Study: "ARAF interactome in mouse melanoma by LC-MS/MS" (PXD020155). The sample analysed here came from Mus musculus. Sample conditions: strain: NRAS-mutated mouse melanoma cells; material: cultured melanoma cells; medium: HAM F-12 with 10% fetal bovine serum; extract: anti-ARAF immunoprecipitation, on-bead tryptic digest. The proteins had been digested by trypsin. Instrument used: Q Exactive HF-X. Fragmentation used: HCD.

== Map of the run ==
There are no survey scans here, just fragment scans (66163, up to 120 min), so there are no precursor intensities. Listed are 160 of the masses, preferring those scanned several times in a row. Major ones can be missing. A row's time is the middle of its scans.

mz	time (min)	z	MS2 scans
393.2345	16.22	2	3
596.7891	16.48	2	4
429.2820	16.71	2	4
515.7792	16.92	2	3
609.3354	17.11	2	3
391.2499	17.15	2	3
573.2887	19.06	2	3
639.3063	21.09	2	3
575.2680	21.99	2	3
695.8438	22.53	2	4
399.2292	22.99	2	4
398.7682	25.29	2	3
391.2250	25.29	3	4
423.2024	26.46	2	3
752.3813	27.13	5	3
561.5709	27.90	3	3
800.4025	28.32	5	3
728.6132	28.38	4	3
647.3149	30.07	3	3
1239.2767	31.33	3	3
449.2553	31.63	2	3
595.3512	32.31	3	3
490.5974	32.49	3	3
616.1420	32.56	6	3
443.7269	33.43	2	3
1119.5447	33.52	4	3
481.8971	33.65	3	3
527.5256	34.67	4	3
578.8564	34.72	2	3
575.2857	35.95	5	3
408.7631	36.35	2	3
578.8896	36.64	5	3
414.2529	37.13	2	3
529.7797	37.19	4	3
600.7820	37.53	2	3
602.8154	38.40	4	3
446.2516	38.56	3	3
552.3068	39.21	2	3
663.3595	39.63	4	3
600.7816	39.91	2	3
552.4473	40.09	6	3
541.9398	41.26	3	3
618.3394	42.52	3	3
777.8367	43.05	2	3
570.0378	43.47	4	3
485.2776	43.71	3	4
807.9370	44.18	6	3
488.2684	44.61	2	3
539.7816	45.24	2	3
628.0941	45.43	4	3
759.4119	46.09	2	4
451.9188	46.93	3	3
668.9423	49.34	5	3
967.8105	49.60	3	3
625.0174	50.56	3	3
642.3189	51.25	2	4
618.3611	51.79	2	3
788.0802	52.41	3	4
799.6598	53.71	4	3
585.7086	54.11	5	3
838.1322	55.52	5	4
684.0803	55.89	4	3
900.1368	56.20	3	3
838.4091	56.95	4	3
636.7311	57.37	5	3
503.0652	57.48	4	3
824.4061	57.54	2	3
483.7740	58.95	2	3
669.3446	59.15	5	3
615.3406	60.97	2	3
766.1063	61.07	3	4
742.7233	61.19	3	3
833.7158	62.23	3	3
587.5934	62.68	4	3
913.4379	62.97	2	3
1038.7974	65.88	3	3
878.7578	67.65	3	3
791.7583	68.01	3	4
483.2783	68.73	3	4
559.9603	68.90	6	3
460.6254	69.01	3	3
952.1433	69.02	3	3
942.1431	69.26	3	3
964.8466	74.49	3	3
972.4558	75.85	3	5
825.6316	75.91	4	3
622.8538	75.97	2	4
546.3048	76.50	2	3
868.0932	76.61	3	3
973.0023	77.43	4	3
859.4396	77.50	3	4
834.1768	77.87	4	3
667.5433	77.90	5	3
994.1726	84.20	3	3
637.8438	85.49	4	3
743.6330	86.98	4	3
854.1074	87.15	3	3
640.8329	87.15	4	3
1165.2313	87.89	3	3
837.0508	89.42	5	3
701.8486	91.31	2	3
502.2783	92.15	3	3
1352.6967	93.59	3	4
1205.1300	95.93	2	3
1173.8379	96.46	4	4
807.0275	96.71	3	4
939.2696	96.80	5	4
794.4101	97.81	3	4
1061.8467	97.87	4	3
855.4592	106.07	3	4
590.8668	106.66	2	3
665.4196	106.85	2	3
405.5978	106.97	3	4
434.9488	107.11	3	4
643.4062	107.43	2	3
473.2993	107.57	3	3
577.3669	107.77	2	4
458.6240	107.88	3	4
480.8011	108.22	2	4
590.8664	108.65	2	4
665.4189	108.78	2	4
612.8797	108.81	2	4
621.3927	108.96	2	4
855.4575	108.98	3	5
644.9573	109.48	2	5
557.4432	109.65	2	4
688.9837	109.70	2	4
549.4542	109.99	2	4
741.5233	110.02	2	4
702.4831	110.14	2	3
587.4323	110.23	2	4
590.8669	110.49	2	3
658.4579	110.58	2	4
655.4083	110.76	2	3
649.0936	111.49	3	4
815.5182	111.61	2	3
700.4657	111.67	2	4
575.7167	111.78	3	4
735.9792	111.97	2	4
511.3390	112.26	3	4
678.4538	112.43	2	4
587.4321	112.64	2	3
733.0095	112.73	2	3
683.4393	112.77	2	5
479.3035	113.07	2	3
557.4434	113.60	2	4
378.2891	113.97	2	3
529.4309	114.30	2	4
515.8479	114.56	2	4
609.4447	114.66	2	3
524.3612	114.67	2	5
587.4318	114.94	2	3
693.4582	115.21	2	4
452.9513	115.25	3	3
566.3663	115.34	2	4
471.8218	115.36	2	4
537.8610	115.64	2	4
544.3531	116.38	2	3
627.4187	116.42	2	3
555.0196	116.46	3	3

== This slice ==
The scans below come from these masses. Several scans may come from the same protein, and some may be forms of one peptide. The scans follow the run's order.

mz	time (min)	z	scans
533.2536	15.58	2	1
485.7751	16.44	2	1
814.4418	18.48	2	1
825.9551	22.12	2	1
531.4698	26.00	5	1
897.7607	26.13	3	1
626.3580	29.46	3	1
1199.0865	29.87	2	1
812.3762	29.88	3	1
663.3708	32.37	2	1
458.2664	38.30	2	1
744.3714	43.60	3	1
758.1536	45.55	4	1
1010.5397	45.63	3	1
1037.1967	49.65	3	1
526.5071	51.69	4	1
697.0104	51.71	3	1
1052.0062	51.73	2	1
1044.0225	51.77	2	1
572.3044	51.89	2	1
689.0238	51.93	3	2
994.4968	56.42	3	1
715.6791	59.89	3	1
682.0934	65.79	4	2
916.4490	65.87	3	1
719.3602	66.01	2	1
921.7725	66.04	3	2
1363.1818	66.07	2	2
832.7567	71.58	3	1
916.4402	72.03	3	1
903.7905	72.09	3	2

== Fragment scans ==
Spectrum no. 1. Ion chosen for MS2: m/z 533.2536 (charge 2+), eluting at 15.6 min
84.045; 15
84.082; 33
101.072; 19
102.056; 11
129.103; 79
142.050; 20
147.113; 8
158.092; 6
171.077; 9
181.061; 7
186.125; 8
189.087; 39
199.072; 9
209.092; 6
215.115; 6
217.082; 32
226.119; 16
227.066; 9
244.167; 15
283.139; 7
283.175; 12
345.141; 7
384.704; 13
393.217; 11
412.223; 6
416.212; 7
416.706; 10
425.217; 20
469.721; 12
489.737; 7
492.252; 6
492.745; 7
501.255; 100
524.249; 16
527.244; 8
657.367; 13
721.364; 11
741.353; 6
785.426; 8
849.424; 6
Identified fragments:
imm(E-H2O) 84.045
imm(K-NH3) 84.082
imm(Q) 101.072
imm(E) 102.056
y1-H2O 129.103
y1 147.113
a2 189.087
b2-H2O 199.072
b2 217.082
y2 244.167
b3 345.141
y7-CH4SO²⁺ 393.217
y7-H2O²⁺ 416.212
y7-NH3²⁺ 416.706
y7²⁺ 425.217
y8²⁺ 489.737
precursor-CH4SO²⁺ 501.255
precursor-H2O²⁺ 524.249
y6-CH4SO 657.367
y6 721.364
y7-CH4SO 785.426
y7 849.424
Leading candidate: SEQSSRM(+15.99)PK - 99%
Protein: Treacle protein (Tcof1, O08784)

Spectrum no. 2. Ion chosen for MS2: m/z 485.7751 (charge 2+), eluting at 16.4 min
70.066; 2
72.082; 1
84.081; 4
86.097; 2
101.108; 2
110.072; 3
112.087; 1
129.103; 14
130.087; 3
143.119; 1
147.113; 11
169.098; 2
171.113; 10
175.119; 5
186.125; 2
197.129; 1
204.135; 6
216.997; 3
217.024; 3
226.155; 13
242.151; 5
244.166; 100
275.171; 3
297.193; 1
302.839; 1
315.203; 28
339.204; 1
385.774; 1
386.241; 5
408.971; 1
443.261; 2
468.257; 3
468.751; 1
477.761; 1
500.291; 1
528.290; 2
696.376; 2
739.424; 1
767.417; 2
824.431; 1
Identified fragments:
imm(P) 70.066
imm(V) 72.082
imm(K-NH3) 84.081
imm(K) 101.108
imm(R-NH3) 112.087
y1-H2O 129.103
y1-NH3 130.087
y1 147.113
y2-H2O 186.125
y2 204.135
y3 275.171
y5 443.261
a5 500.291
b5 528.290
b7 696.376
a8 739.424
b8 767.417
b9 824.431
Leading candidate: GQRSVPAAGK - 90%
Protein: Treacle protein (Tcof1, O08784)

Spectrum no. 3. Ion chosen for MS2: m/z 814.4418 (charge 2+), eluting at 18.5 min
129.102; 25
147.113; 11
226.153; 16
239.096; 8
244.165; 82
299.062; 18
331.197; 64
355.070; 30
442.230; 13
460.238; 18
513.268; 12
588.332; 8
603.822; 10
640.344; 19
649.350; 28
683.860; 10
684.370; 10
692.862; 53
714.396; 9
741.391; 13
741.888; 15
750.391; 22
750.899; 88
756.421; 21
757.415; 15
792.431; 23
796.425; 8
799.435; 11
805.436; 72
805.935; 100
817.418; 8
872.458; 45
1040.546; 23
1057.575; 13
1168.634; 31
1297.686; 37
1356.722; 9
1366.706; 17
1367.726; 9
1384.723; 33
Identified fragments:
y1-H2O 129.102
y1 147.113
y2-H2O 226.153
y2 244.165
y3 331.197
y4-H2O 442.230
y4 460.238
int PAKES 513.268
y5 588.332
b13-H2O²⁺ 640.344
b13²⁺ 649.350
b14-H2O²⁺ 683.860
b14²⁺ 692.862
b7 714.396
b15²⁺ 741.391
b15²⁺ iso1 741.888
y7 756.421
precursor-H2O²⁺ 805.436
precursor-NH3²⁺ 805.935
b9 872.458
b11 1040.546
b12 1168.634
b13 1297.686
a14 1356.722
b14-H2O 1366.706
b14 1384.723
Leading candidate: TSQVRAASAPAKESPK - 90%
Protein: Treacle protein (Tcof1, O08784)

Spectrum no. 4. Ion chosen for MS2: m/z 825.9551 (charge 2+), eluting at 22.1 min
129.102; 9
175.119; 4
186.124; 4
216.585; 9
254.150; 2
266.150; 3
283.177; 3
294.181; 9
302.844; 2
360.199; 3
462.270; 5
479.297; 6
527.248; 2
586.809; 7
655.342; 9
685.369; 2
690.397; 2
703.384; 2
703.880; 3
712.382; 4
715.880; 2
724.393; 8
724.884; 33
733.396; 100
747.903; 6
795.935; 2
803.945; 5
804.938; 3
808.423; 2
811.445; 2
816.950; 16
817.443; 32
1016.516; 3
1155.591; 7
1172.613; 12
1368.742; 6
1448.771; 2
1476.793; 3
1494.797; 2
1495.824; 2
Identified fragments:
y1 175.119
b2 186.124
b3-NH3 266.150
b3 283.177
int PPV 294.181
y3 360.199
b5-NH3 462.270
b5 479.297
y11²⁺ 586.809
b7 690.397
y14-H2O²⁺ 724.393
y14-NH3²⁺ 724.884
y14²⁺ 733.396
precursor-H2O²⁺ 816.950
precursor-NH3²⁺ 817.443
y11-NH3 1155.591
y11 1172.613
y13 1368.742
y14-NH3 1448.771
b15 1476.793
Leading candidate: GKPPVPNSTVSARGQR - 90%
Protein: Treacle protein (Tcof1, O08784)

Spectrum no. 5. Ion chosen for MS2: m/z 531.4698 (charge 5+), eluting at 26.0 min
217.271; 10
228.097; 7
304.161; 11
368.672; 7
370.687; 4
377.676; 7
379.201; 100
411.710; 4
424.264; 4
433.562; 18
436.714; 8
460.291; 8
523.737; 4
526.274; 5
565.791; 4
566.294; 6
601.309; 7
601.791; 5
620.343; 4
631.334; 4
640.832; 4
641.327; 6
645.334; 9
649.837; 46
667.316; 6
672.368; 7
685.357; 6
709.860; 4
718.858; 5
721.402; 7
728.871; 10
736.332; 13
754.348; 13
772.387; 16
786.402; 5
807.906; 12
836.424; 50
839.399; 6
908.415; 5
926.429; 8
Identified fragments:
y12³⁺ 433.562
y4 460.291
y10²⁺ 565.791
y10²⁺ iso1 566.294
y11²⁺ 601.309
y12-H2O²⁺ 640.832
y12-NH3²⁺ 641.327
y12²⁺ 649.837
int PRPDSN 667.316
y6 672.368
y13²⁺ 685.357
y14²⁺ 728.871
y15²⁺ 772.387
y7 786.402
y16²⁺ 807.906
b8 839.399
b9-H2O 908.415
b9 926.429
Leading candidate: ATPRPDSNSLASSAPATKDNPDGKQK - 99%
Protein: Treacle protein (Tcof1, O08784)

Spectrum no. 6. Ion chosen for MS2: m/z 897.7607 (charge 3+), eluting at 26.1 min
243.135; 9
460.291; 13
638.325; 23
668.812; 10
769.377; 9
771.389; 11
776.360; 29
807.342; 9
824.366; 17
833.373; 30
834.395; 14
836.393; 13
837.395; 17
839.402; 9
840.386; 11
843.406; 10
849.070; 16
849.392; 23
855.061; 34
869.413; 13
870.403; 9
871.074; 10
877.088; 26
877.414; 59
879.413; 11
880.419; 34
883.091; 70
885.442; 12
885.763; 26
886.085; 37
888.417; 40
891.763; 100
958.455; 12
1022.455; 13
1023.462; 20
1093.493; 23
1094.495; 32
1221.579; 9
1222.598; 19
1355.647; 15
Identified fragments:
y4 460.291
b6 638.325
y12²⁺ 668.812
y7-NH3 807.342
y7 824.366
b8 839.402
precursor-H2O³⁺ 891.763
b14 1355.647
Leading candidate: ATPRPDSNSLASSAPATKDNPDGKQK and a calcium ion in place of two protons (+37.947 Da), position not fixed by the fragments - 40%
Protein: Treacle protein (Tcof1, O08784), if the peptide is right

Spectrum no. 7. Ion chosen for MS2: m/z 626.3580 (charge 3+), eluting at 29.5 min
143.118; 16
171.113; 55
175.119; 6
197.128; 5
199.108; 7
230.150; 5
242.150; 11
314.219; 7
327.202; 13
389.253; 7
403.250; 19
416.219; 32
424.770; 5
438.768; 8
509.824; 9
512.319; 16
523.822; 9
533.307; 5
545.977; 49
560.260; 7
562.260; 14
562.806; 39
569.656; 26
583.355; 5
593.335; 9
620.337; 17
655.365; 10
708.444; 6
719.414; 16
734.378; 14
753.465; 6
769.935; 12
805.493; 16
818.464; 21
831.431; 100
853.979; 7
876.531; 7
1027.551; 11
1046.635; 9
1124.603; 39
Identified fragments:
a2 143.118
b2 171.113
y1 175.119
int PV 197.128
int PT 199.108
int TK 230.150
b3 242.150
int KGK 314.219
int PTK 327.202
y8²⁺ 416.219
int PTKGK 512.319
b11²⁺ 523.822
y5 533.307
y16³⁺ 545.977
y11²⁺ 562.806
y17³⁺ 569.656
y18³⁺ 593.335
y6 620.337
y13²⁺ 655.365
y14²⁺ 719.414
y7 734.378
b8 753.465
y15²⁺ 769.935
y16²⁺ 818.464
y8 831.431
y17²⁺ 853.979
y10 1027.551
b11 1046.635
y11 1124.603
Leading candidate: VAAPTKGKPPVPNSTVSAR - 99%
Protein: Treacle protein (Tcof1, O08784)

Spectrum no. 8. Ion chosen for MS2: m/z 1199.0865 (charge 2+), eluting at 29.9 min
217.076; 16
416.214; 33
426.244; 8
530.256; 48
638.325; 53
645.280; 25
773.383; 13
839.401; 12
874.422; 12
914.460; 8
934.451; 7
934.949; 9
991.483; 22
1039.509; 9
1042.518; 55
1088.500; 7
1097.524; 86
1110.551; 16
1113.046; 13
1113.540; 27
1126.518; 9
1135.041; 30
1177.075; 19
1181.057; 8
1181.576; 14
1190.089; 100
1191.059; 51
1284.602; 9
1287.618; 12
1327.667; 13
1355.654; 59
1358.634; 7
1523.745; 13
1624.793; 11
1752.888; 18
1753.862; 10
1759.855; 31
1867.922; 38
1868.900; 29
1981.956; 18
Against scan 5, the neutral mass is about 256.15 Da lighter. The peaks in common include scan 5's b8. Shifted by that mass: that scan's y6 to 416.214 (y4 here), y7 to 530.256 (y5 here).
Identified fragments:
y4 416.214
b4 426.244
y5 530.256
b6 638.325
y6 645.280
y7 773.383
b8 839.401
y8 874.422
b19²⁺ 934.451
b19²⁺ iso1 934.949
b20²⁺ 991.483
b10 1039.509
y10 1042.518
b22²⁺ 1097.524
b11 1110.551
y22²⁺ 1113.046
y11 1113.540
precursor-H2O²⁺ 1190.089
b13 1284.602
y13 1287.618
a14 1327.667
b14 1355.654
b16 1523.745
b17 1624.793
b18 1752.888
y18 1759.855
b19 1867.922
b20 1981.956
Leading candidate: ATPRPDSNSLASSAPATKDNPDGK - 99%
Protein: Treacle protein (Tcof1, O08784)

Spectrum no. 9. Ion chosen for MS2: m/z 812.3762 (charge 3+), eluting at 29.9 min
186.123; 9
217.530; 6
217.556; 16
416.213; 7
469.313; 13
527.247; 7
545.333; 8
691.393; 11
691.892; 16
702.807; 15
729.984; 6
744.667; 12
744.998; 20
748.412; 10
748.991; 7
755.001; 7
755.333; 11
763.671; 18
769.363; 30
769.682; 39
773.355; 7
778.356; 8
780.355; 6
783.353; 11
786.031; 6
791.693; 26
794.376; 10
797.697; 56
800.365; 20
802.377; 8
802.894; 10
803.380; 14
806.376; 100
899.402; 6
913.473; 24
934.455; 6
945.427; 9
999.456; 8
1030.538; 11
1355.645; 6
Identified fragments:
y2-H2O 186.123
y4 416.213
y15²⁺ 755.333
precursor-H2O³⁺ 806.376
y18²⁺ 899.402
b14 1355.645
Leading candidate: ATPRPDSNSLASSAPATKDNPDGK plus a calcium ion in place of two protons (+37.947 Da), site not determined - 40%
Protein: Treacle protein (Tcof1, O08784), if the peptide is right

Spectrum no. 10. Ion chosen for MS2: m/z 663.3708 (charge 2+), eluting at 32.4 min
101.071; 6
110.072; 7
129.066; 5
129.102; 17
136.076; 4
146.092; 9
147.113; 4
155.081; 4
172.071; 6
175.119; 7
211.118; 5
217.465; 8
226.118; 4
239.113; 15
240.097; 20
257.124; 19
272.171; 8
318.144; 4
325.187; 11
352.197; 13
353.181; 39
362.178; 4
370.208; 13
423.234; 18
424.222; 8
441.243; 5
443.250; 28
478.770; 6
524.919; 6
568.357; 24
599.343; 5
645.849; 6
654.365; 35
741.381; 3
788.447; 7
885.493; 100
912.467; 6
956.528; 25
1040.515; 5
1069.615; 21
Identified fragments:
a1 101.071
imm(Y) 136.076
int PG 155.081
y1 175.119
int APG 226.118
b2-H2O 239.113
b2-NH3 240.097
b2 257.124
y2 272.171
int PGY 318.144
b3-H2O 352.197
b3-NH3 353.181
b3 370.208
b4-H2O 423.234
b4-NH3 424.222
b4 441.243
y8²⁺ 443.250
y9²⁺ 478.770
y5 568.357
y11²⁺ 599.343
precursor-H2O²⁺ 654.365
y7 788.447
y8 885.493
y9 956.528
y10 1069.615
Leading candidate: QQLAPGYPKAPR - 99%
Protein: Treacle protein (Tcof1, O08784)

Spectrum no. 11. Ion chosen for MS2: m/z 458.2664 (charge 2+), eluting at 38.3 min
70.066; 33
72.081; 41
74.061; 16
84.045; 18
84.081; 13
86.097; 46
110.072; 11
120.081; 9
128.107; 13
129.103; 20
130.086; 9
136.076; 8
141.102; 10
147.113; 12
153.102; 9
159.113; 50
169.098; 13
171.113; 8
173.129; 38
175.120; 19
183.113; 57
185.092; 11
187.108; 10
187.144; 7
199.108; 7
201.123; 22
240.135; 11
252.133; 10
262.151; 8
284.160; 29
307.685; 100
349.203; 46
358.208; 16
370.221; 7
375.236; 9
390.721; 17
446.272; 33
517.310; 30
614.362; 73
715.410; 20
Identified fragments:
imm(P) 70.066
imm(V) 72.081
imm(T) 74.061
imm(L/I) 86.097
int PA-CO 141.102
int PA 169.098
int TP-CO 171.113
a2 173.129
y1 175.120
b2-H2O 183.113
int TP 199.108
b2 201.123
int PAA 240.135
y2 262.151
b3-H2O 284.160
y6²⁺ 307.685
y7-H2O²⁺ 349.203
y7²⁺ 358.208
y3 375.236
y4 446.272
y5 517.310
y6 614.362
y7 715.410
Leading candidate: VTTPAALSR - 99%
Protein: Treacle protein (Tcof1, O08784)

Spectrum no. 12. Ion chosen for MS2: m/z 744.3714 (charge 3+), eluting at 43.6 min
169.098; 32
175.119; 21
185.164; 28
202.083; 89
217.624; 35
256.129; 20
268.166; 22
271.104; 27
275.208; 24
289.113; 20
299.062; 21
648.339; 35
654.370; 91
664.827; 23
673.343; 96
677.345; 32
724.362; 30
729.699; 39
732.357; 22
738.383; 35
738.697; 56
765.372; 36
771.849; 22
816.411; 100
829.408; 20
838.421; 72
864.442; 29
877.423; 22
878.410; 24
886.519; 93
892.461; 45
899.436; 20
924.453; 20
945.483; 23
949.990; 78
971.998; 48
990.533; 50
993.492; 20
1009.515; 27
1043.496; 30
Identified fragments:
b2 202.083
int SPA 256.129
int PAV 268.166
b3-H2O 271.104
y2 275.208
b3 289.113
y19³⁺ 648.339
y20³⁺ 677.345
b8 724.362
precursor-NH3³⁺ 738.697
y16-H2O²⁺ 829.408
y16²⁺ 838.421
y19²⁺ 971.998
Leading candidate: NSSPAVPAPTPEGVQAVNTTKK + a calcium ion in place of two protons (+37.947 Da) (site open) - 40%
Protein: Treacle protein (Tcof1, O08784), if the peptide is right

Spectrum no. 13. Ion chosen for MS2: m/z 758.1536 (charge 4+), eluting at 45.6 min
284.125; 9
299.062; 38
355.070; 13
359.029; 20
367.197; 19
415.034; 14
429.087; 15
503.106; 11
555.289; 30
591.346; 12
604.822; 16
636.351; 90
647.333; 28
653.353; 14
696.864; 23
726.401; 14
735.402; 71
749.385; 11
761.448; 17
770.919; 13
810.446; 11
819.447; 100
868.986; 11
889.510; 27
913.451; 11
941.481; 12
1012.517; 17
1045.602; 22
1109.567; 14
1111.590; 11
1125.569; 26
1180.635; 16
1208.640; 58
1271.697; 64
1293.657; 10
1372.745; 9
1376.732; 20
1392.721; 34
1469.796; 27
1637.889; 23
Identified fragments:
int PEG 284.125
int PAPT 367.197
y5 591.346
y12²⁺ 636.351
b13²⁺ 647.333
b14²⁺ 696.864
y14-H2O²⁺ 726.401
y14²⁺ 735.402
y7 761.448
y15²⁺ 770.919
y16-H2O²⁺ 810.446
y16²⁺ 819.447
y17²⁺ 868.986
y8 889.510
b21-H2O²⁺ 1012.517
y10 1045.602
b11 1125.569
y12 1271.697
b13 1293.657
y13 1372.745
b14 1392.721
y14 1469.796
y16 1637.889
Leading candidate: SPPVSVNRNSSPAVPAPTPEGVQAVNTTKK - 90%
Protein: Treacle protein (Tcof1, O08784)

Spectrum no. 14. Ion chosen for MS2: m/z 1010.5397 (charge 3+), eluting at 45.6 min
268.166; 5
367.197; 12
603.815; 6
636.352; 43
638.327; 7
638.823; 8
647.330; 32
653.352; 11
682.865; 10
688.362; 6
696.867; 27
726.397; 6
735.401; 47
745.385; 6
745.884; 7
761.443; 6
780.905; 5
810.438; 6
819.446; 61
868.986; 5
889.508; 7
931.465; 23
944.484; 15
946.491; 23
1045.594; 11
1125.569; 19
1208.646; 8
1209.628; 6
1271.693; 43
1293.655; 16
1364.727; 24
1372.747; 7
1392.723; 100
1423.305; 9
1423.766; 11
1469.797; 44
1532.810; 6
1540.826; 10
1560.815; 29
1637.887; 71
Same neutral mass as scan 13, in a different charge state and at about the same time. The peaks in common include scan 13's y12, y12²⁺, y13, y14, y14²⁺, y16, y16²⁺ and y17²⁺.
Identified fragments:
int PAV 268.166
int PAPT 367.197
y12²⁺ 636.352
b13-H2O²⁺ 638.327
b13-NH3²⁺ 638.823
b13²⁺ 647.330
b14²⁺ 696.867
y14-H2O²⁺ 726.397
y14²⁺ 735.401
b15²⁺ 745.385
b15²⁺ iso1 745.884
y7 761.443
b16²⁺ 780.905
y16-H2O²⁺ 810.438
y16²⁺ 819.446
y17²⁺ 868.986
y8 889.508
y10 1045.594
b11 1125.569
y12 1271.693
b13 1293.655
a14 1364.727
y13 1372.747
b14 1392.723
y14 1469.797
a16 1532.810
y15 1540.826
b16 1560.815
y16 1637.887
Leading candidate: SPPVSVNRNSSPAVPAPTPEGVQAVNTTKK - 90%
Protein: Treacle protein (Tcof1, O08784)

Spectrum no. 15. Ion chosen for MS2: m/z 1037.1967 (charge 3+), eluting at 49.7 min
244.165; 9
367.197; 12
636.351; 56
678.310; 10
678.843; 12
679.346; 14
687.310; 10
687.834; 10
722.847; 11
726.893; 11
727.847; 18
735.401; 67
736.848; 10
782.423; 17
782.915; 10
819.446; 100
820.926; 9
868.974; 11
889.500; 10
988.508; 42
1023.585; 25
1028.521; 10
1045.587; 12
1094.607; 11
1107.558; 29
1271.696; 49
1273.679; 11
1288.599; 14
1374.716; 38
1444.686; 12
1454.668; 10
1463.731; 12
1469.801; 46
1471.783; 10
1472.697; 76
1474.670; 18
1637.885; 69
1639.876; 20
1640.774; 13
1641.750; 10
Identified fragments:
int PAPT 367.197
y12²⁺ 636.351
b13-H2O²⁺ 678.310
b13²⁺ 687.310
y14-NH3²⁺ 726.893
b14-H2O²⁺ 727.847
y14²⁺ 735.401
b14²⁺ 736.848
y16²⁺ 819.446
y17²⁺ 868.974
y8 889.500
y10 1045.587
b11-H3PO4 1107.558
y12 1271.696
b14-H3PO4 1374.716
a14 1444.686
b14-H2O 1454.668
y14 1469.801
b15-H3PO4 1471.783
b14 1472.697
y16 1637.885
b17-H3PO4 1639.876
b16 1640.774
Leading candidate: SPPVSVNRNSS(+79.97)PAVPAPTPEGVQAVNTTKK - 35%; or SPPVS(+79.97)VNRNSSPAVPAPTPEGVQAVNTTKK - 20%; or S(+79.97)PPVSVNRNSSPAVPAPTPEGVQAVNTTKK - 15%; or SPPVSVNRNS(+79.97)SPAVPAPTPEGVQAVNTTKK - 15%
The site of the modification is ambiguous.
Protein: Treacle protein (Tcof1, O08784)

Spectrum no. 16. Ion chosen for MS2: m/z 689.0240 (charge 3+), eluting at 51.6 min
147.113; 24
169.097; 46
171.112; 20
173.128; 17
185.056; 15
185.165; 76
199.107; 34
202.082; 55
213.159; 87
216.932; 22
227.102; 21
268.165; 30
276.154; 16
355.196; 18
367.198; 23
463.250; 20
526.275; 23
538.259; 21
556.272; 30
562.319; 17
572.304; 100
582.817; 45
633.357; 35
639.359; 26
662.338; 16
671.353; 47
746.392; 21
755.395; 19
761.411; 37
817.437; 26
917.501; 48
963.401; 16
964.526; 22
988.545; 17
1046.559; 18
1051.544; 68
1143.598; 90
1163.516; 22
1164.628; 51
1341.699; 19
Identified fragments:
y1 147.113
int PA 169.097
int AV 171.112
b2-NH3 185.056
int PT 199.107
b2 202.082
int PE 227.102
int PAV 268.165
int SPAV 355.196
int PAPT 367.198
y4 463.250
b6-H2O 538.259
b6 556.272
y5 562.319
y11²⁺ 572.304
y6 633.357
y13²⁺ 671.353
y15-H2O²⁺ 746.392
y15²⁺ 755.395
y7 761.411
y9 917.501
y11 1143.598
y13 1341.699
Leading candidate: NSSPAVPAPTPEGVQAVNTTK - 99%
Protein: Treacle protein (Tcof1, O08784)
Apparently also in the isolation window: VLISFKANDIEK, 2+, precursor 688.89. Ions: b2 213.159, y2 276.154, y7 817.437, b9 988.545, y9 1051.544, y10 1164.628

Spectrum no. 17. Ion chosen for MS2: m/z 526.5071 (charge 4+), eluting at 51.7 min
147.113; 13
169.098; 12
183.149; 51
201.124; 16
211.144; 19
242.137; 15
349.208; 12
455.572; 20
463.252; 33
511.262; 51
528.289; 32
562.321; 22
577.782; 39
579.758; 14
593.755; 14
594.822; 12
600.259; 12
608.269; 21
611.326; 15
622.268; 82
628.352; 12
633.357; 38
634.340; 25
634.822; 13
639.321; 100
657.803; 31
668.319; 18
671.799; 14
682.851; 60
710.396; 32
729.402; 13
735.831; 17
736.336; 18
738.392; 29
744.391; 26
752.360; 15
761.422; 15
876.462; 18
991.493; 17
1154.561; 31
Identified fragments:
y1 147.113
y3 349.208
y4 463.252
y5 562.321
y6 633.357
y7-NH3 744.391
y7 761.422
Leading candidate: NSSPAVPAPTPEGVQAVNTTK plus a calcium ion in place of two protons (+37.947 Da), site not determined - 40%
Protein: Treacle protein (Tcof1, O08784), if the peptide is right

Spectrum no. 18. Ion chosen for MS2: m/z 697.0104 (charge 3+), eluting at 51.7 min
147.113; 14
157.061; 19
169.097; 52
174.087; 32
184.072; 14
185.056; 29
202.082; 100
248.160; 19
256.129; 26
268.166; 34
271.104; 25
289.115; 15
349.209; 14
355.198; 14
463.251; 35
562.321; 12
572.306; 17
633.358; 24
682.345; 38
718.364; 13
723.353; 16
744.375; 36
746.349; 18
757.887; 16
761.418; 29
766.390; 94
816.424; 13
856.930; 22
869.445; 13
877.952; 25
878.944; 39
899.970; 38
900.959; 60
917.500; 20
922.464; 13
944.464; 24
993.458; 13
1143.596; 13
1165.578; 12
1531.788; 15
Against scan 16, this peptide measures about 23.96 Da heavier. Shared peaks include scan 16's b2, y1, y4, y5, y6, y7 and y9.
Identified fragments:
y1 147.113
int PA 169.097
a2 174.087
b2-H2O 184.072
b2-NH3 185.056
b2 202.082
y2 248.160
int SPA 256.129
int PAV 268.166
b3-H2O 271.104
b3 289.115
y3 349.209
int SPAV 355.198
y4 463.251
y5 562.321
y6 633.358
y7 761.418
y18²⁺ 900.959
y9 917.500
b10 922.464
Leading candidate: NSSPAVPAPTPEGVQAVNTTK with an aluminium ion in place of three protons (+23.958 Da); the site is not settled - 90%
Protein: Treacle protein (Tcof1, O08784)

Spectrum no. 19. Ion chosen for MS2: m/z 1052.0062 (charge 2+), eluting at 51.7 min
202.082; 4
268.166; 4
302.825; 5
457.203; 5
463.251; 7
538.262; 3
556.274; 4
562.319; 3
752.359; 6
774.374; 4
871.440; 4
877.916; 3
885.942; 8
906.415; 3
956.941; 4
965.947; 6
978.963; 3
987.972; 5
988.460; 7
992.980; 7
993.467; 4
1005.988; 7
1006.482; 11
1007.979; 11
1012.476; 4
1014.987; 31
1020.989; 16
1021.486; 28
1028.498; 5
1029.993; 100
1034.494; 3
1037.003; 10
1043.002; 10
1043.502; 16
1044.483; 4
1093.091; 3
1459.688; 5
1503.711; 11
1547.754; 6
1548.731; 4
Identified fragments:
b2 202.082
b5 457.203
y4 463.251
b6-H2O 538.262
b6 556.274
y5 562.319
y15²⁺ 774.374
precursor-H2O²⁺ 1043.002
precursor-NH3²⁺ 1043.502
y15 1547.754
Leading candidate: NSSPAVPAPTPEGVQAVNTTK + a calcium ion in place of two protons (+37.947 Da) (site open) - 40%
Protein: Treacle protein (Tcof1, O08784), if the peptide is right

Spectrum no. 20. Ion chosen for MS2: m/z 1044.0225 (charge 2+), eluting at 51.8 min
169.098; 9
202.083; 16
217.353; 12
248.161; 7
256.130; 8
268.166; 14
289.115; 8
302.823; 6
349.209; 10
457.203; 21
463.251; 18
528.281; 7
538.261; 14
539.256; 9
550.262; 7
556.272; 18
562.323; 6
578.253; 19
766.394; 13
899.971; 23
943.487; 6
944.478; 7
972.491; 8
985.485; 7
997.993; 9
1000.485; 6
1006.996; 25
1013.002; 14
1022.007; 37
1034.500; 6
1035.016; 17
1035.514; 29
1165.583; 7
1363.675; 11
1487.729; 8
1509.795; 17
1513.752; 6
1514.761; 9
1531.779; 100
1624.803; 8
Compared with scan 16, this peptide measures about 21.98 Da heavier. The peaks in common include scan 16's b2, b6, y4 and y5. Shifted by that mass, divided by the ion's charge: that scan's y11 to 1165.583, y13 to 1363.675, y15²⁺ to 766.394.
Identified fragments:
int PA 169.098
b2 202.083
y2 248.161
int SPA 256.130
int PAV 268.166
b3 289.115
y3 349.209
b5 457.203
y4 463.251
a6 528.281
b6-H2O 538.261
b6 556.272
y5 562.323
y15²⁺ 766.394
y18²⁺ 899.971
y19²⁺ 943.487
precursor-H2O²⁺ 1035.016
precursor-NH3²⁺ 1035.514
y11 1165.583
y13 1363.675
y15-H2O 1513.752
y15-NH3 1514.761
y15 1531.779
b17 1624.803
Leading candidate: NSSPAVPAPTPEGVQAVNTTK plus a sodium ion in place of a proton (+21.982 Da), site not determined - 90%
Protein: Treacle protein (Tcof1, O08784)

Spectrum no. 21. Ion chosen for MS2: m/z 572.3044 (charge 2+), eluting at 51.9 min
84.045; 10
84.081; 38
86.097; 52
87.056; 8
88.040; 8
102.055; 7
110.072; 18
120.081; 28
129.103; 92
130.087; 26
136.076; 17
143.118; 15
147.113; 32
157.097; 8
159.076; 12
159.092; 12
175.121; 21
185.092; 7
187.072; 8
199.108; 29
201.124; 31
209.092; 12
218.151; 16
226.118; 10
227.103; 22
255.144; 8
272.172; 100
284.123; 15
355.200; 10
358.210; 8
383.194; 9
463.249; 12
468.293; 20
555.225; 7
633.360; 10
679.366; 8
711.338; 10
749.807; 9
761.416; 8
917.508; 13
Compared with scan 16, the neutral mass is about 921.46 Da lighter. Recurring here: that scan's y1, y4, y6, y7 and y9.
Identified fragments:
imm(E-H2O) 84.045
imm(K-NH3) 84.081
imm(N) 87.056
imm(E) 102.055
y1-H2O 129.103
y1-NH3 130.087
y1 147.113
a2 199.108
b2-H2O 209.092
b2 227.103
b3 284.123
a4 355.200
b4 383.194
y4 463.249
y6 633.360
y7 761.416
y9 917.508
Leading candidate: PEGVQAVNTTK - 99%
Protein: Treacle protein (Tcof1, O08784)

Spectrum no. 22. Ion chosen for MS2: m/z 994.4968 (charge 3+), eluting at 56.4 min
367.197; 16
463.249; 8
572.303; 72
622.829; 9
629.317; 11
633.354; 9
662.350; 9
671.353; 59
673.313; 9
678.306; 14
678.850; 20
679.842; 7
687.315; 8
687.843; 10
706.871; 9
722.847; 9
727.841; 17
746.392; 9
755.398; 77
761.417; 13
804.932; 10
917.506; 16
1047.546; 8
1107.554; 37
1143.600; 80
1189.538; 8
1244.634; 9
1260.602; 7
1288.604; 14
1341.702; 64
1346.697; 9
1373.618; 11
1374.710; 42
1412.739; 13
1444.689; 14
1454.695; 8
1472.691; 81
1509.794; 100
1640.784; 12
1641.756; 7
Identified fragments:
int PAPT 367.197
y4 463.249
y11²⁺ 572.303
y12²⁺ 622.829
y6 633.354
y13-H2O²⁺ 662.350
y13²⁺ 671.353
b13-H2O²⁺ 678.306
b13²⁺ 687.315
y14²⁺ 706.871
b14-H2O²⁺ 727.841
y15-H2O²⁺ 746.392
y15²⁺ 755.398
y7 761.417
y16²⁺ 804.932
y9 917.506
b11-H3PO4 1107.554
y11 1143.600
y13 1341.702
b13 1373.618
b14-H3PO4 1374.710
y14 1412.739
a14 1444.689
b14 1472.691
y15 1509.794
b16 1640.784
Leading candidate: S(+79.97)PPVSVNRNSSPAVPAPTPEGVQAVNTTK - 50%; or SPPVSVNRNSS(+79.97)PAVPAPTPEGVQAVNTTK - 20%; or SPPVS(+79.97)VNRNSSPAVPAPTPEGVQAVNTTK - 10%; or SPPVSVNRNS(+79.97)SPAVPAPTPEGVQAVNTTK - 5%
The site of the modification is ambiguous.
Protein: Treacle protein (Tcof1, O08784)

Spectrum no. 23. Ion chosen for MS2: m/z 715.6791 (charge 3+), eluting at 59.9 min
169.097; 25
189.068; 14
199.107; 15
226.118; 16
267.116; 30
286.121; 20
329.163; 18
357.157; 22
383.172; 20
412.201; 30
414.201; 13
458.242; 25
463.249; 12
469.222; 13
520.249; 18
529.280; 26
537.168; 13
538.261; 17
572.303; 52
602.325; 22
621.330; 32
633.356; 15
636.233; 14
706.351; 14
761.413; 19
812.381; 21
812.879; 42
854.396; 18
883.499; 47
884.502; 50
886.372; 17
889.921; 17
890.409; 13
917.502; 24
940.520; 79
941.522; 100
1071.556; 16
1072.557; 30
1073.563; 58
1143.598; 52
Compared with scan 16, this peptide measures about 79.97 Da heavier. Recurring here: that scan's y4, y6, y7, y9, y11 and y11²⁺. Moved by the same mass: that scan's b6 to 636.233.
Identified fragments:
int EGVQ 414.201
y4 463.249
b5 537.168
b6-H3PO4 538.261
y11²⁺ 572.303
y6 633.356
b6 636.233
b8-H3PO4 706.351
y7 761.413
y9 917.502
y11 1143.598
Leading candidate: NSS(+79.97)PAVPAPTPEGVQAVNTTK - 60%; or NS(+79.97)SPAVPAPTPEGVQAVNTTK - 25%
The site of the modification is ambiguous.
Protein: Treacle protein (Tcof1, O08784)

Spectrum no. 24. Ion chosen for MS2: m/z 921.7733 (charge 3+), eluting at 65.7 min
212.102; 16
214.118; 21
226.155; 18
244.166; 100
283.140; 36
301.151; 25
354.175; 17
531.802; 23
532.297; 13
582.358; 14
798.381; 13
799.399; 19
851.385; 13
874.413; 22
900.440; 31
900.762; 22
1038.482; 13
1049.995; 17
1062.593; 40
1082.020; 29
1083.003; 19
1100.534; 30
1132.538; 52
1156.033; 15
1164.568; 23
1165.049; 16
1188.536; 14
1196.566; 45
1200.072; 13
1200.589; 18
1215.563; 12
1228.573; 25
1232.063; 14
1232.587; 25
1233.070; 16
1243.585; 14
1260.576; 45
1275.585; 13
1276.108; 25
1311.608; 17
Identified fragments:
b3 214.118
y2-H2O 226.155
y2 244.166
b4-H2O 283.140
b4 301.151
b5-H2O 354.175
y10²⁺ 531.802
y5 582.358
y25³⁺ 874.413
precursor-CH4SO³⁺ 900.440
y19²⁺ 1038.482
y10 1062.593
y20²⁺ 1082.020
y21-CH4SO²⁺ 1100.534
y21²⁺ 1132.538
y22-CH4SO²⁺ 1164.568
y22²⁺ 1196.566
y23²⁺ 1232.063
y24²⁺ 1275.585
Leading candidate: AAASAQTSSAVETLPM(+15.99)MPPQSAPIQPK + a calcium ion in place of two protons (+37.947 Da) (site open) - 20%; or AAASAQTSSAVETLPMM(+15.99)PPQSAPIQPK with a calcium ion in place of two protons (+37.947 Da) (unlocalised) - 15%
The site of the modification is ambiguous.
Protein: Treacle protein (Tcof1, O08784), if the peptide is right

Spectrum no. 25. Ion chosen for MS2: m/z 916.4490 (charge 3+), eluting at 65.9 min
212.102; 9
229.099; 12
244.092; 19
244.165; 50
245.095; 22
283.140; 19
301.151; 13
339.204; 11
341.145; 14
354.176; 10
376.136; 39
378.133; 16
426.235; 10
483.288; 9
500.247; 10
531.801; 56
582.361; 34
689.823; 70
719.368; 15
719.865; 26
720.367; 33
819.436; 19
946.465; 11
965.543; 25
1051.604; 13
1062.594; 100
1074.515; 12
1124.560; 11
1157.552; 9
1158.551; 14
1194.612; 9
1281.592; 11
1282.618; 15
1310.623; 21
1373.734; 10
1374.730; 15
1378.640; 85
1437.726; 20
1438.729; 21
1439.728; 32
Identified fragments:
int MP 229.099
y2 244.165
int PM(+15.99) 245.095
b4-H2O 283.140
b4 301.151
int PIQ 339.204
b5-H2O 354.176
int PM(+15.99)M 376.136
y8-NH3²⁺ 426.235
b6 500.247
y10²⁺ 531.801
y5 582.361
y13²⁺ 719.368
y13²⁺ iso1 719.865
y13²⁺ iso2 720.367
y9 965.543
y10 1062.594
y21²⁺ 1124.560
b14 1310.623
y13-CH4SO 1373.734
y13-CH4SO iso1 1374.730
y13 1437.726
y13 iso1 1438.729
y13 iso2 1439.728
Leading candidate: AAASAQTSSAVETLPM(+15.99)MPPQSAPIQPK plus a sodium ion in place of a proton (+21.982 Da), site not determined - 20%; or AAASAQTSSAVETLPMM(+15.99)PPQSAPIQPK, carrying a sodium ion in place of a proton (+21.982 Da) at an undetermined site - 15%
The site of the modification is ambiguous.
Protein: Treacle protein (Tcof1, O08784), if the peptide is right

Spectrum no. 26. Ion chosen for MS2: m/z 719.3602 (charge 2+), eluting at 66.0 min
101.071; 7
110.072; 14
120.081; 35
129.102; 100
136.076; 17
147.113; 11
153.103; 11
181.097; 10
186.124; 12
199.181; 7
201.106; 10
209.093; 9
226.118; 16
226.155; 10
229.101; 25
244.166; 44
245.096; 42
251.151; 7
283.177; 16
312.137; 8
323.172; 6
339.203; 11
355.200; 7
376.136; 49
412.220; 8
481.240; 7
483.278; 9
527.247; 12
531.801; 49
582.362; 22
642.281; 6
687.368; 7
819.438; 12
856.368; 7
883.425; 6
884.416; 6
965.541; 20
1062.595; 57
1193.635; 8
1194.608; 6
Identified fragments:
imm(Q) 101.071
y1-H2O 129.102
y1 147.113
b2-CH4SO 181.097
int MP-CO 201.106
int PQ 226.118
y2-H2O 226.155
int MP 229.101
y2 244.166
b2 245.096
b3-CH4SO 312.137
int PPQ 323.172
int PIQ 339.203
y3-NH3 355.200
b3 376.136
int PPQSA 481.240
y9²⁺ 483.278
y10²⁺ 531.801
y5 582.362
precursor-CH4SO²⁺ 687.368
b8 856.368
y9 965.541
y10 1062.595
y11 1193.635
Leading candidate: PM(+15.99)MPPQSAPIQPK - 75%; or P(+15.99)MMPPQSAPIQPK - 10%
The site of the modification is ambiguous.
Protein: Treacle protein (Tcof1, O08784)

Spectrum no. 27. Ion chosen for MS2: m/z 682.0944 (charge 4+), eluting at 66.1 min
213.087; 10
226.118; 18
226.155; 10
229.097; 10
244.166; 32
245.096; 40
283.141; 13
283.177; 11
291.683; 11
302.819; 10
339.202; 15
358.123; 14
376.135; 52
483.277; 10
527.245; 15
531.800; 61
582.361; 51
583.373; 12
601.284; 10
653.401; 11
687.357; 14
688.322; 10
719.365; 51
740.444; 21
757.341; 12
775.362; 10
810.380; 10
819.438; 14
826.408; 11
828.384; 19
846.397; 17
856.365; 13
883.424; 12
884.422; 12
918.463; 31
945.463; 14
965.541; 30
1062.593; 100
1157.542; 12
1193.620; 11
Identified fragments:
int PQ 226.118
y2-H2O 226.155
y2 244.166
int PM(+15.99) 245.096
b4-H2O 283.141
y5²⁺ 291.683
int PIQ 339.202
int PM(+15.99)M 376.135
y9²⁺ 483.277
y10²⁺ 531.800
y5 582.361
b7 601.284
y6 653.401
b8 688.322
y13²⁺ 719.365
y7 740.444
b9-H2O 757.341
b9 775.362
b10-H2O 828.384
b10 846.397
b11 945.463
y9 965.541
y10 1062.593
b13-H2O 1157.542
y11 1193.620
Leading candidate: AAASAQTSSAVETLPM(+15.99)MPPQSAPIQPK - 70%; or AAASAQTSSAVETLPMM(+15.99)PPQSAPIQPK - 30%
The site of the modification is ambiguous.
Protein: Treacle protein (Tcof1, O08784)

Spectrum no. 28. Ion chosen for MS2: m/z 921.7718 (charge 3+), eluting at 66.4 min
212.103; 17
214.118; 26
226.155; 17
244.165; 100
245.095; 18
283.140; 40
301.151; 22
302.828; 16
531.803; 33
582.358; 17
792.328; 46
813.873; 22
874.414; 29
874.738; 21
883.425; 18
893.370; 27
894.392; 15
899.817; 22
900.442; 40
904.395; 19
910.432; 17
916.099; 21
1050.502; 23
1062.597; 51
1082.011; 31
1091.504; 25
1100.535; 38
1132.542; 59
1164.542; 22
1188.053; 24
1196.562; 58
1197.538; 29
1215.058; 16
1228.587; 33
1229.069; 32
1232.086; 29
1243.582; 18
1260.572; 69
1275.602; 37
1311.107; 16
Identified fragments:
b3 214.118
y2-H2O 226.155
y2 244.165
int PM(+15.99) 245.095
b4-H2O 283.140
b4 301.151
y10²⁺ 531.803
y5 582.358
y25³⁺ 874.414
precursor-CH4SO³⁺ 900.442
precursor-NH3³⁺ 916.099
y10 1062.597
y20²⁺ 1082.011
y21-CH4SO²⁺ 1100.535
y21²⁺ 1132.542
y22-NH3²⁺ 1188.053
y22²⁺ 1196.562
y23²⁺ 1232.086
y24²⁺ 1275.602
y25²⁺ 1311.107
Leading candidate: AAASAQTSSAVETLPM(+15.99)MPPQSAPIQPK with a calcium ion in place of two protons (+37.947 Da) (unlocalised) - 20%; or AAASAQTSSAVETLPMM(+15.99)PPQSAPIQPK + a calcium ion in place of two protons (+37.947 Da) (site open) - 15%
The site of the modification is ambiguous.
Protein: Treacle protein (Tcof1, O08784), if the peptide is right

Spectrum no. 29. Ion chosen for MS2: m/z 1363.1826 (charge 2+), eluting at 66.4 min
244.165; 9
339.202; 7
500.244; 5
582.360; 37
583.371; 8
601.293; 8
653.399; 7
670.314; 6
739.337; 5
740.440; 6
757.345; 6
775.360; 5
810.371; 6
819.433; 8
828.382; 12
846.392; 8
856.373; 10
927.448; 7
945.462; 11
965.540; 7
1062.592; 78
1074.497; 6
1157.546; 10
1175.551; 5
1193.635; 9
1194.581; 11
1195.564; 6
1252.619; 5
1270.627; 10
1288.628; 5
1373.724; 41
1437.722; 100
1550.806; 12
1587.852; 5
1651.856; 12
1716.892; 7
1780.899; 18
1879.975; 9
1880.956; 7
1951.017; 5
Identified fragments:
y2 244.165
int PIQ 339.202
b6 500.244
y5 582.360
b7 601.293
y6 653.399
b8-H2O 670.314
b9-H2O 757.345
b9 775.360
b10-H2O 828.382
b10 846.392
b11-H2O 927.448
b11 945.462
y9 965.540
y10 1062.592
b12 1074.497
b13-H2O 1157.546
b13 1175.551
y11 1193.635
b14-H2O 1270.627
b14 1288.628
y13-CH4SO 1373.724
y13 1437.722
y14 1550.806
y15-CH4SO 1587.852
y15 1651.856
y16-CH4SO 1716.892
y16 1780.899
y17 1879.975
y18 1951.017
Leading candidate: AAASAQTSSAVETLPM(+15.99)MPPQSAPIQPK - 90%; or AAASAQTSSAVETLPMM(+15.99)PPQSAPIQPK - 5%
The site of the modification is ambiguous.
Protein: Treacle protein (Tcof1, O08784)

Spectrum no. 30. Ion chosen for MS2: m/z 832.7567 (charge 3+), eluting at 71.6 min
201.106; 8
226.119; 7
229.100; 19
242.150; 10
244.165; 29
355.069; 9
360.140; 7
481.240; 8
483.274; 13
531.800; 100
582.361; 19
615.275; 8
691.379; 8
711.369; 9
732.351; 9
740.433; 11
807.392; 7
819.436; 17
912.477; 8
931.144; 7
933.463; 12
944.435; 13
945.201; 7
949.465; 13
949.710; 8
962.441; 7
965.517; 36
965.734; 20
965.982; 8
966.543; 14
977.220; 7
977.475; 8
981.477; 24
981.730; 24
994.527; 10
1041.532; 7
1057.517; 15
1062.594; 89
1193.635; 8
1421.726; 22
Against scan 29, the neutral mass is about 229.10 Da lighter. Shared peaks include scan 29's y2, y5, y10 and y11.
Identified fragments:
int PM-CO 201.106
int PQ 226.119
int PM 229.100
int IQ 242.150
y2 244.165
int PMM 360.140
int PPQSA 481.240
y9²⁺ 483.274
y10²⁺ 531.800
y5 582.361
b7-H2O 615.275
y13²⁺ 711.369
b8 732.351
y7 740.433
b10-H2O 944.435
b10 962.441
b11-H2O 1057.517
y10 1062.594
y11 1193.635
y13 1421.726
Leading candidate: SAQTSSAVETLPMMPPQSAPIQPK - 90%
Protein: Treacle protein (Tcof1, O08784)

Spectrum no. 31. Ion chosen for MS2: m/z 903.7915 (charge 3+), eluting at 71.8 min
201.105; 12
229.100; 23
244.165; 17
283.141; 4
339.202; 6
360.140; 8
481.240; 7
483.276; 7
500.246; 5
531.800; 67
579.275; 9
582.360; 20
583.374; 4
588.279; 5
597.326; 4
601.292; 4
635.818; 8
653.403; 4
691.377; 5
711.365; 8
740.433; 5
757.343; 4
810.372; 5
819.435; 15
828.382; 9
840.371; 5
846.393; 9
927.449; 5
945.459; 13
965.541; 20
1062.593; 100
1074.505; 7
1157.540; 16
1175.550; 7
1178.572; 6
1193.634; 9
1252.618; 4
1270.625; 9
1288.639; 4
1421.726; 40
Against scan 29, the neutral mass is about 16.00 Da lighter. Recurring here: that scan's b13, b14, y2, y5, y6, y9, y10 and y11. Shifted by that mass: that scan's y13 to 1421.726.
Identified fragments:
int PM-CO 201.105
int PM 229.100
y2 244.165
b4-H2O 283.141
int PIQ 339.202
int PMM 360.140
int PPQSA 481.240
y9²⁺ 483.276
b6 500.246
y10²⁺ 531.800
y5 582.360
y11²⁺ 597.326
b7 601.292
y6 653.403
y13²⁺ 711.365
y7 740.433
b9-H2O 757.343
b10-H2O 828.382
b10 846.393
b11-H2O 927.449
b11 945.459
y9 965.541
y10 1062.593
b12 1074.505
b13-H2O 1157.540
b13 1175.550
y11 1193.634
b14-H2O 1270.625
b14 1288.639
y13 1421.726
Leading candidate: AAASAQTSSAVETLPMMPPQSAPIQPK - 99%
Protein: Treacle protein (Tcof1, O08784)

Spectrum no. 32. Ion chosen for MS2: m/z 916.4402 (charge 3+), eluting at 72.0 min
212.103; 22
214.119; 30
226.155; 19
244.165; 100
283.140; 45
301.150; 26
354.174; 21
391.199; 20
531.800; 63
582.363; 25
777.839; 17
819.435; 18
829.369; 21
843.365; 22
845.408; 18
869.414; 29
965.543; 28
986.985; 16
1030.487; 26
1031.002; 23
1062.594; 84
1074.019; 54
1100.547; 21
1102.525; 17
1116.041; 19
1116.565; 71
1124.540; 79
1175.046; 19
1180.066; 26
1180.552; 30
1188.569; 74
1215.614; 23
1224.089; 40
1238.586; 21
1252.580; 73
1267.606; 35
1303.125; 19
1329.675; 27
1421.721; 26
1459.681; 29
Against scan 31, the neutral mass is about 37.95 Da heavier. Recurring here: scan 31's y2, y5, y9, y10, y10²⁺ and y13.
Identified fragments:
b3 214.119
y2-H2O 226.155
y2 244.165
b4-H2O 283.140
b4 301.150
b5-H2O 354.174
y10²⁺ 531.800
y5 582.363
b10-NH3 829.369
y24³⁺ 845.408
y9 965.543
y18²⁺ 986.985
y19²⁺ 1030.487
y10 1062.594
y20²⁺ 1074.019
y21-NH3²⁺ 1116.041
y21²⁺ 1124.540
y22-NH3²⁺ 1180.066
y22²⁺ 1188.569
y23²⁺ 1224.089
y24²⁺ 1267.606
y25²⁺ 1303.125
y13 1421.721
Leading candidate: AAASAQTSSAVETLPMMPPQSAPIQPK with a calcium ion in place of two protons (+37.947 Da); the site is not settled - 90%
Protein: Treacle protein (Tcof1, O08784)

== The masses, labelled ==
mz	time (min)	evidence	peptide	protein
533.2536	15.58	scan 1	SEQSSRM(+15.99)PK	Tcof1
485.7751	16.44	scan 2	GQRSVPAAGK	Tcof1
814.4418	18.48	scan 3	TSQVRAASAPAKESPK	Tcof1
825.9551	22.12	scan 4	GKPPVPNSTVSARGQR	Tcof1
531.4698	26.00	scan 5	ATPRPDSNSLASSAPATKDNPDGKQK	Tcof1
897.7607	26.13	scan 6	ATPRPDSNSLASSAPATKDNPDGKQK with a calcium ion in place of two protons (+37.947 Da); the site is not settled (only a guess)	Tcof1, if the peptide is right
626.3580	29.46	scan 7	VAAPTKGKPPVPNSTVSAR	Tcof1
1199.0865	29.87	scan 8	ATPRPDSNSLASSAPATKDNPDGK	Tcof1
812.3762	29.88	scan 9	ATPRPDSNSLASSAPATKDNPDGK and a calcium ion in place of two protons (+37.947 Da), position not fixed by the fragments (only a guess)	Tcof1, if the peptide is right
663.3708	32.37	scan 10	QQLAPGYPKAPR	Tcof1
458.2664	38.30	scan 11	VTTPAALSR	Tcof1
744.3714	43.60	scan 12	NSSPAVPAPTPEGVQAVNTTKK plus a calcium ion in place of two protons (+37.947 Da), site not determined (only a guess)	Tcof1, if the peptide is right
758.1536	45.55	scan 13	SPPVSVNRNSSPAVPAPTPEGVQAVNTTKK	Tcof1
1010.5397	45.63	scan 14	SPPVSVNRNSSPAVPAPTPEGVQAVNTTKK	Tcof1
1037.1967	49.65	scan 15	SPPVSVNRNSS(+79.97)PAVPAPTPEGVQAVNTTKK (site uncertain)	Tcof1
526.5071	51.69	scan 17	NSSPAVPAPTPEGVQAVNTTK + a calcium ion in place of two protons (+37.947 Da) (site open) (only a guess)	Tcof1, if the peptide is right
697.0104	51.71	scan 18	NSSPAVPAPTPEGVQAVNTTK with an aluminium ion in place of three protons (+23.958 Da); the site is not settled	Tcof1
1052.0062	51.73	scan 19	NSSPAVPAPTPEGVQAVNTTK plus a calcium ion in place of two protons (+37.947 Da), site not determined (only a guess)	Tcof1, if the peptide is right
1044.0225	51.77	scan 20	NSSPAVPAPTPEGVQAVNTTK + a sodium ion in place of a proton (+21.982 Da) (site open)	Tcof1
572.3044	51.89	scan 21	PEGVQAVNTTK	Tcof1
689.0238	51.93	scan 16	NSSPAVPAPTPEGVQAVNTTK	Tcof1
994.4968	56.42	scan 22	S(+79.97)PPVSVNRNSSPAVPAPTPEGVQAVNTTK (site uncertain)	Tcof1
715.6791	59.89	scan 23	NSS(+79.97)PAVPAPTPEGVQAVNTTK (site uncertain)	Tcof1
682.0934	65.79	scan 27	AAASAQTSSAVETLPM(+15.99)MPPQSAPIQPK (site uncertain)	Tcof1
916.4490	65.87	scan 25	AAASAQTSSAVETLPM(+15.99)MPPQSAPIQPK + a sodium ion in place of a proton (+21.982 Da) (site open) (only a guess)	Tcof1, if the peptide is right
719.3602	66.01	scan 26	PM(+15.99)MPPQSAPIQPK (site uncertain)	Tcof1
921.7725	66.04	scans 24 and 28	AAASAQTSSAVETLPM(+15.99)MPPQSAPIQPK with a calcium ion in place of two protons (+37.947 Da); the site is not settled (only a guess)	Tcof1, if the peptide is right
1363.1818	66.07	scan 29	AAASAQTSSAVETLPM(+15.99)MPPQSAPIQPK (site uncertain)	Tcof1
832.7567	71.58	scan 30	SAQTSSAVETLPMMPPQSAPIQPK	Tcof1
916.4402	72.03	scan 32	AAASAQTSSAVETLPMMPPQSAPIQPK + a calcium ion in place of two protons (+37.947 Da) (site open)	Tcof1
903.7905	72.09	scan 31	AAASAQTSSAVETLPMMPPQSAPIQPK	Tcof1

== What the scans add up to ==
- Scans 1, 2, 3, 4, 5, 7, 8, 10, 11, 13, 14, 15, 16, 18, 20, 21, 22, 23, 26, 27, 29, 30, 31 and 32: 16 peptides of Treacle protein (Tcof1, O08784). These scans cover residues 709-737, 781-796, 843-872, 907-915, 923-931, 937-963, 977-988 and 1065-1090 of its 1320 residues. Scans 6, 9, 12, 17, 19, 24, 25 and 28 may belong here too.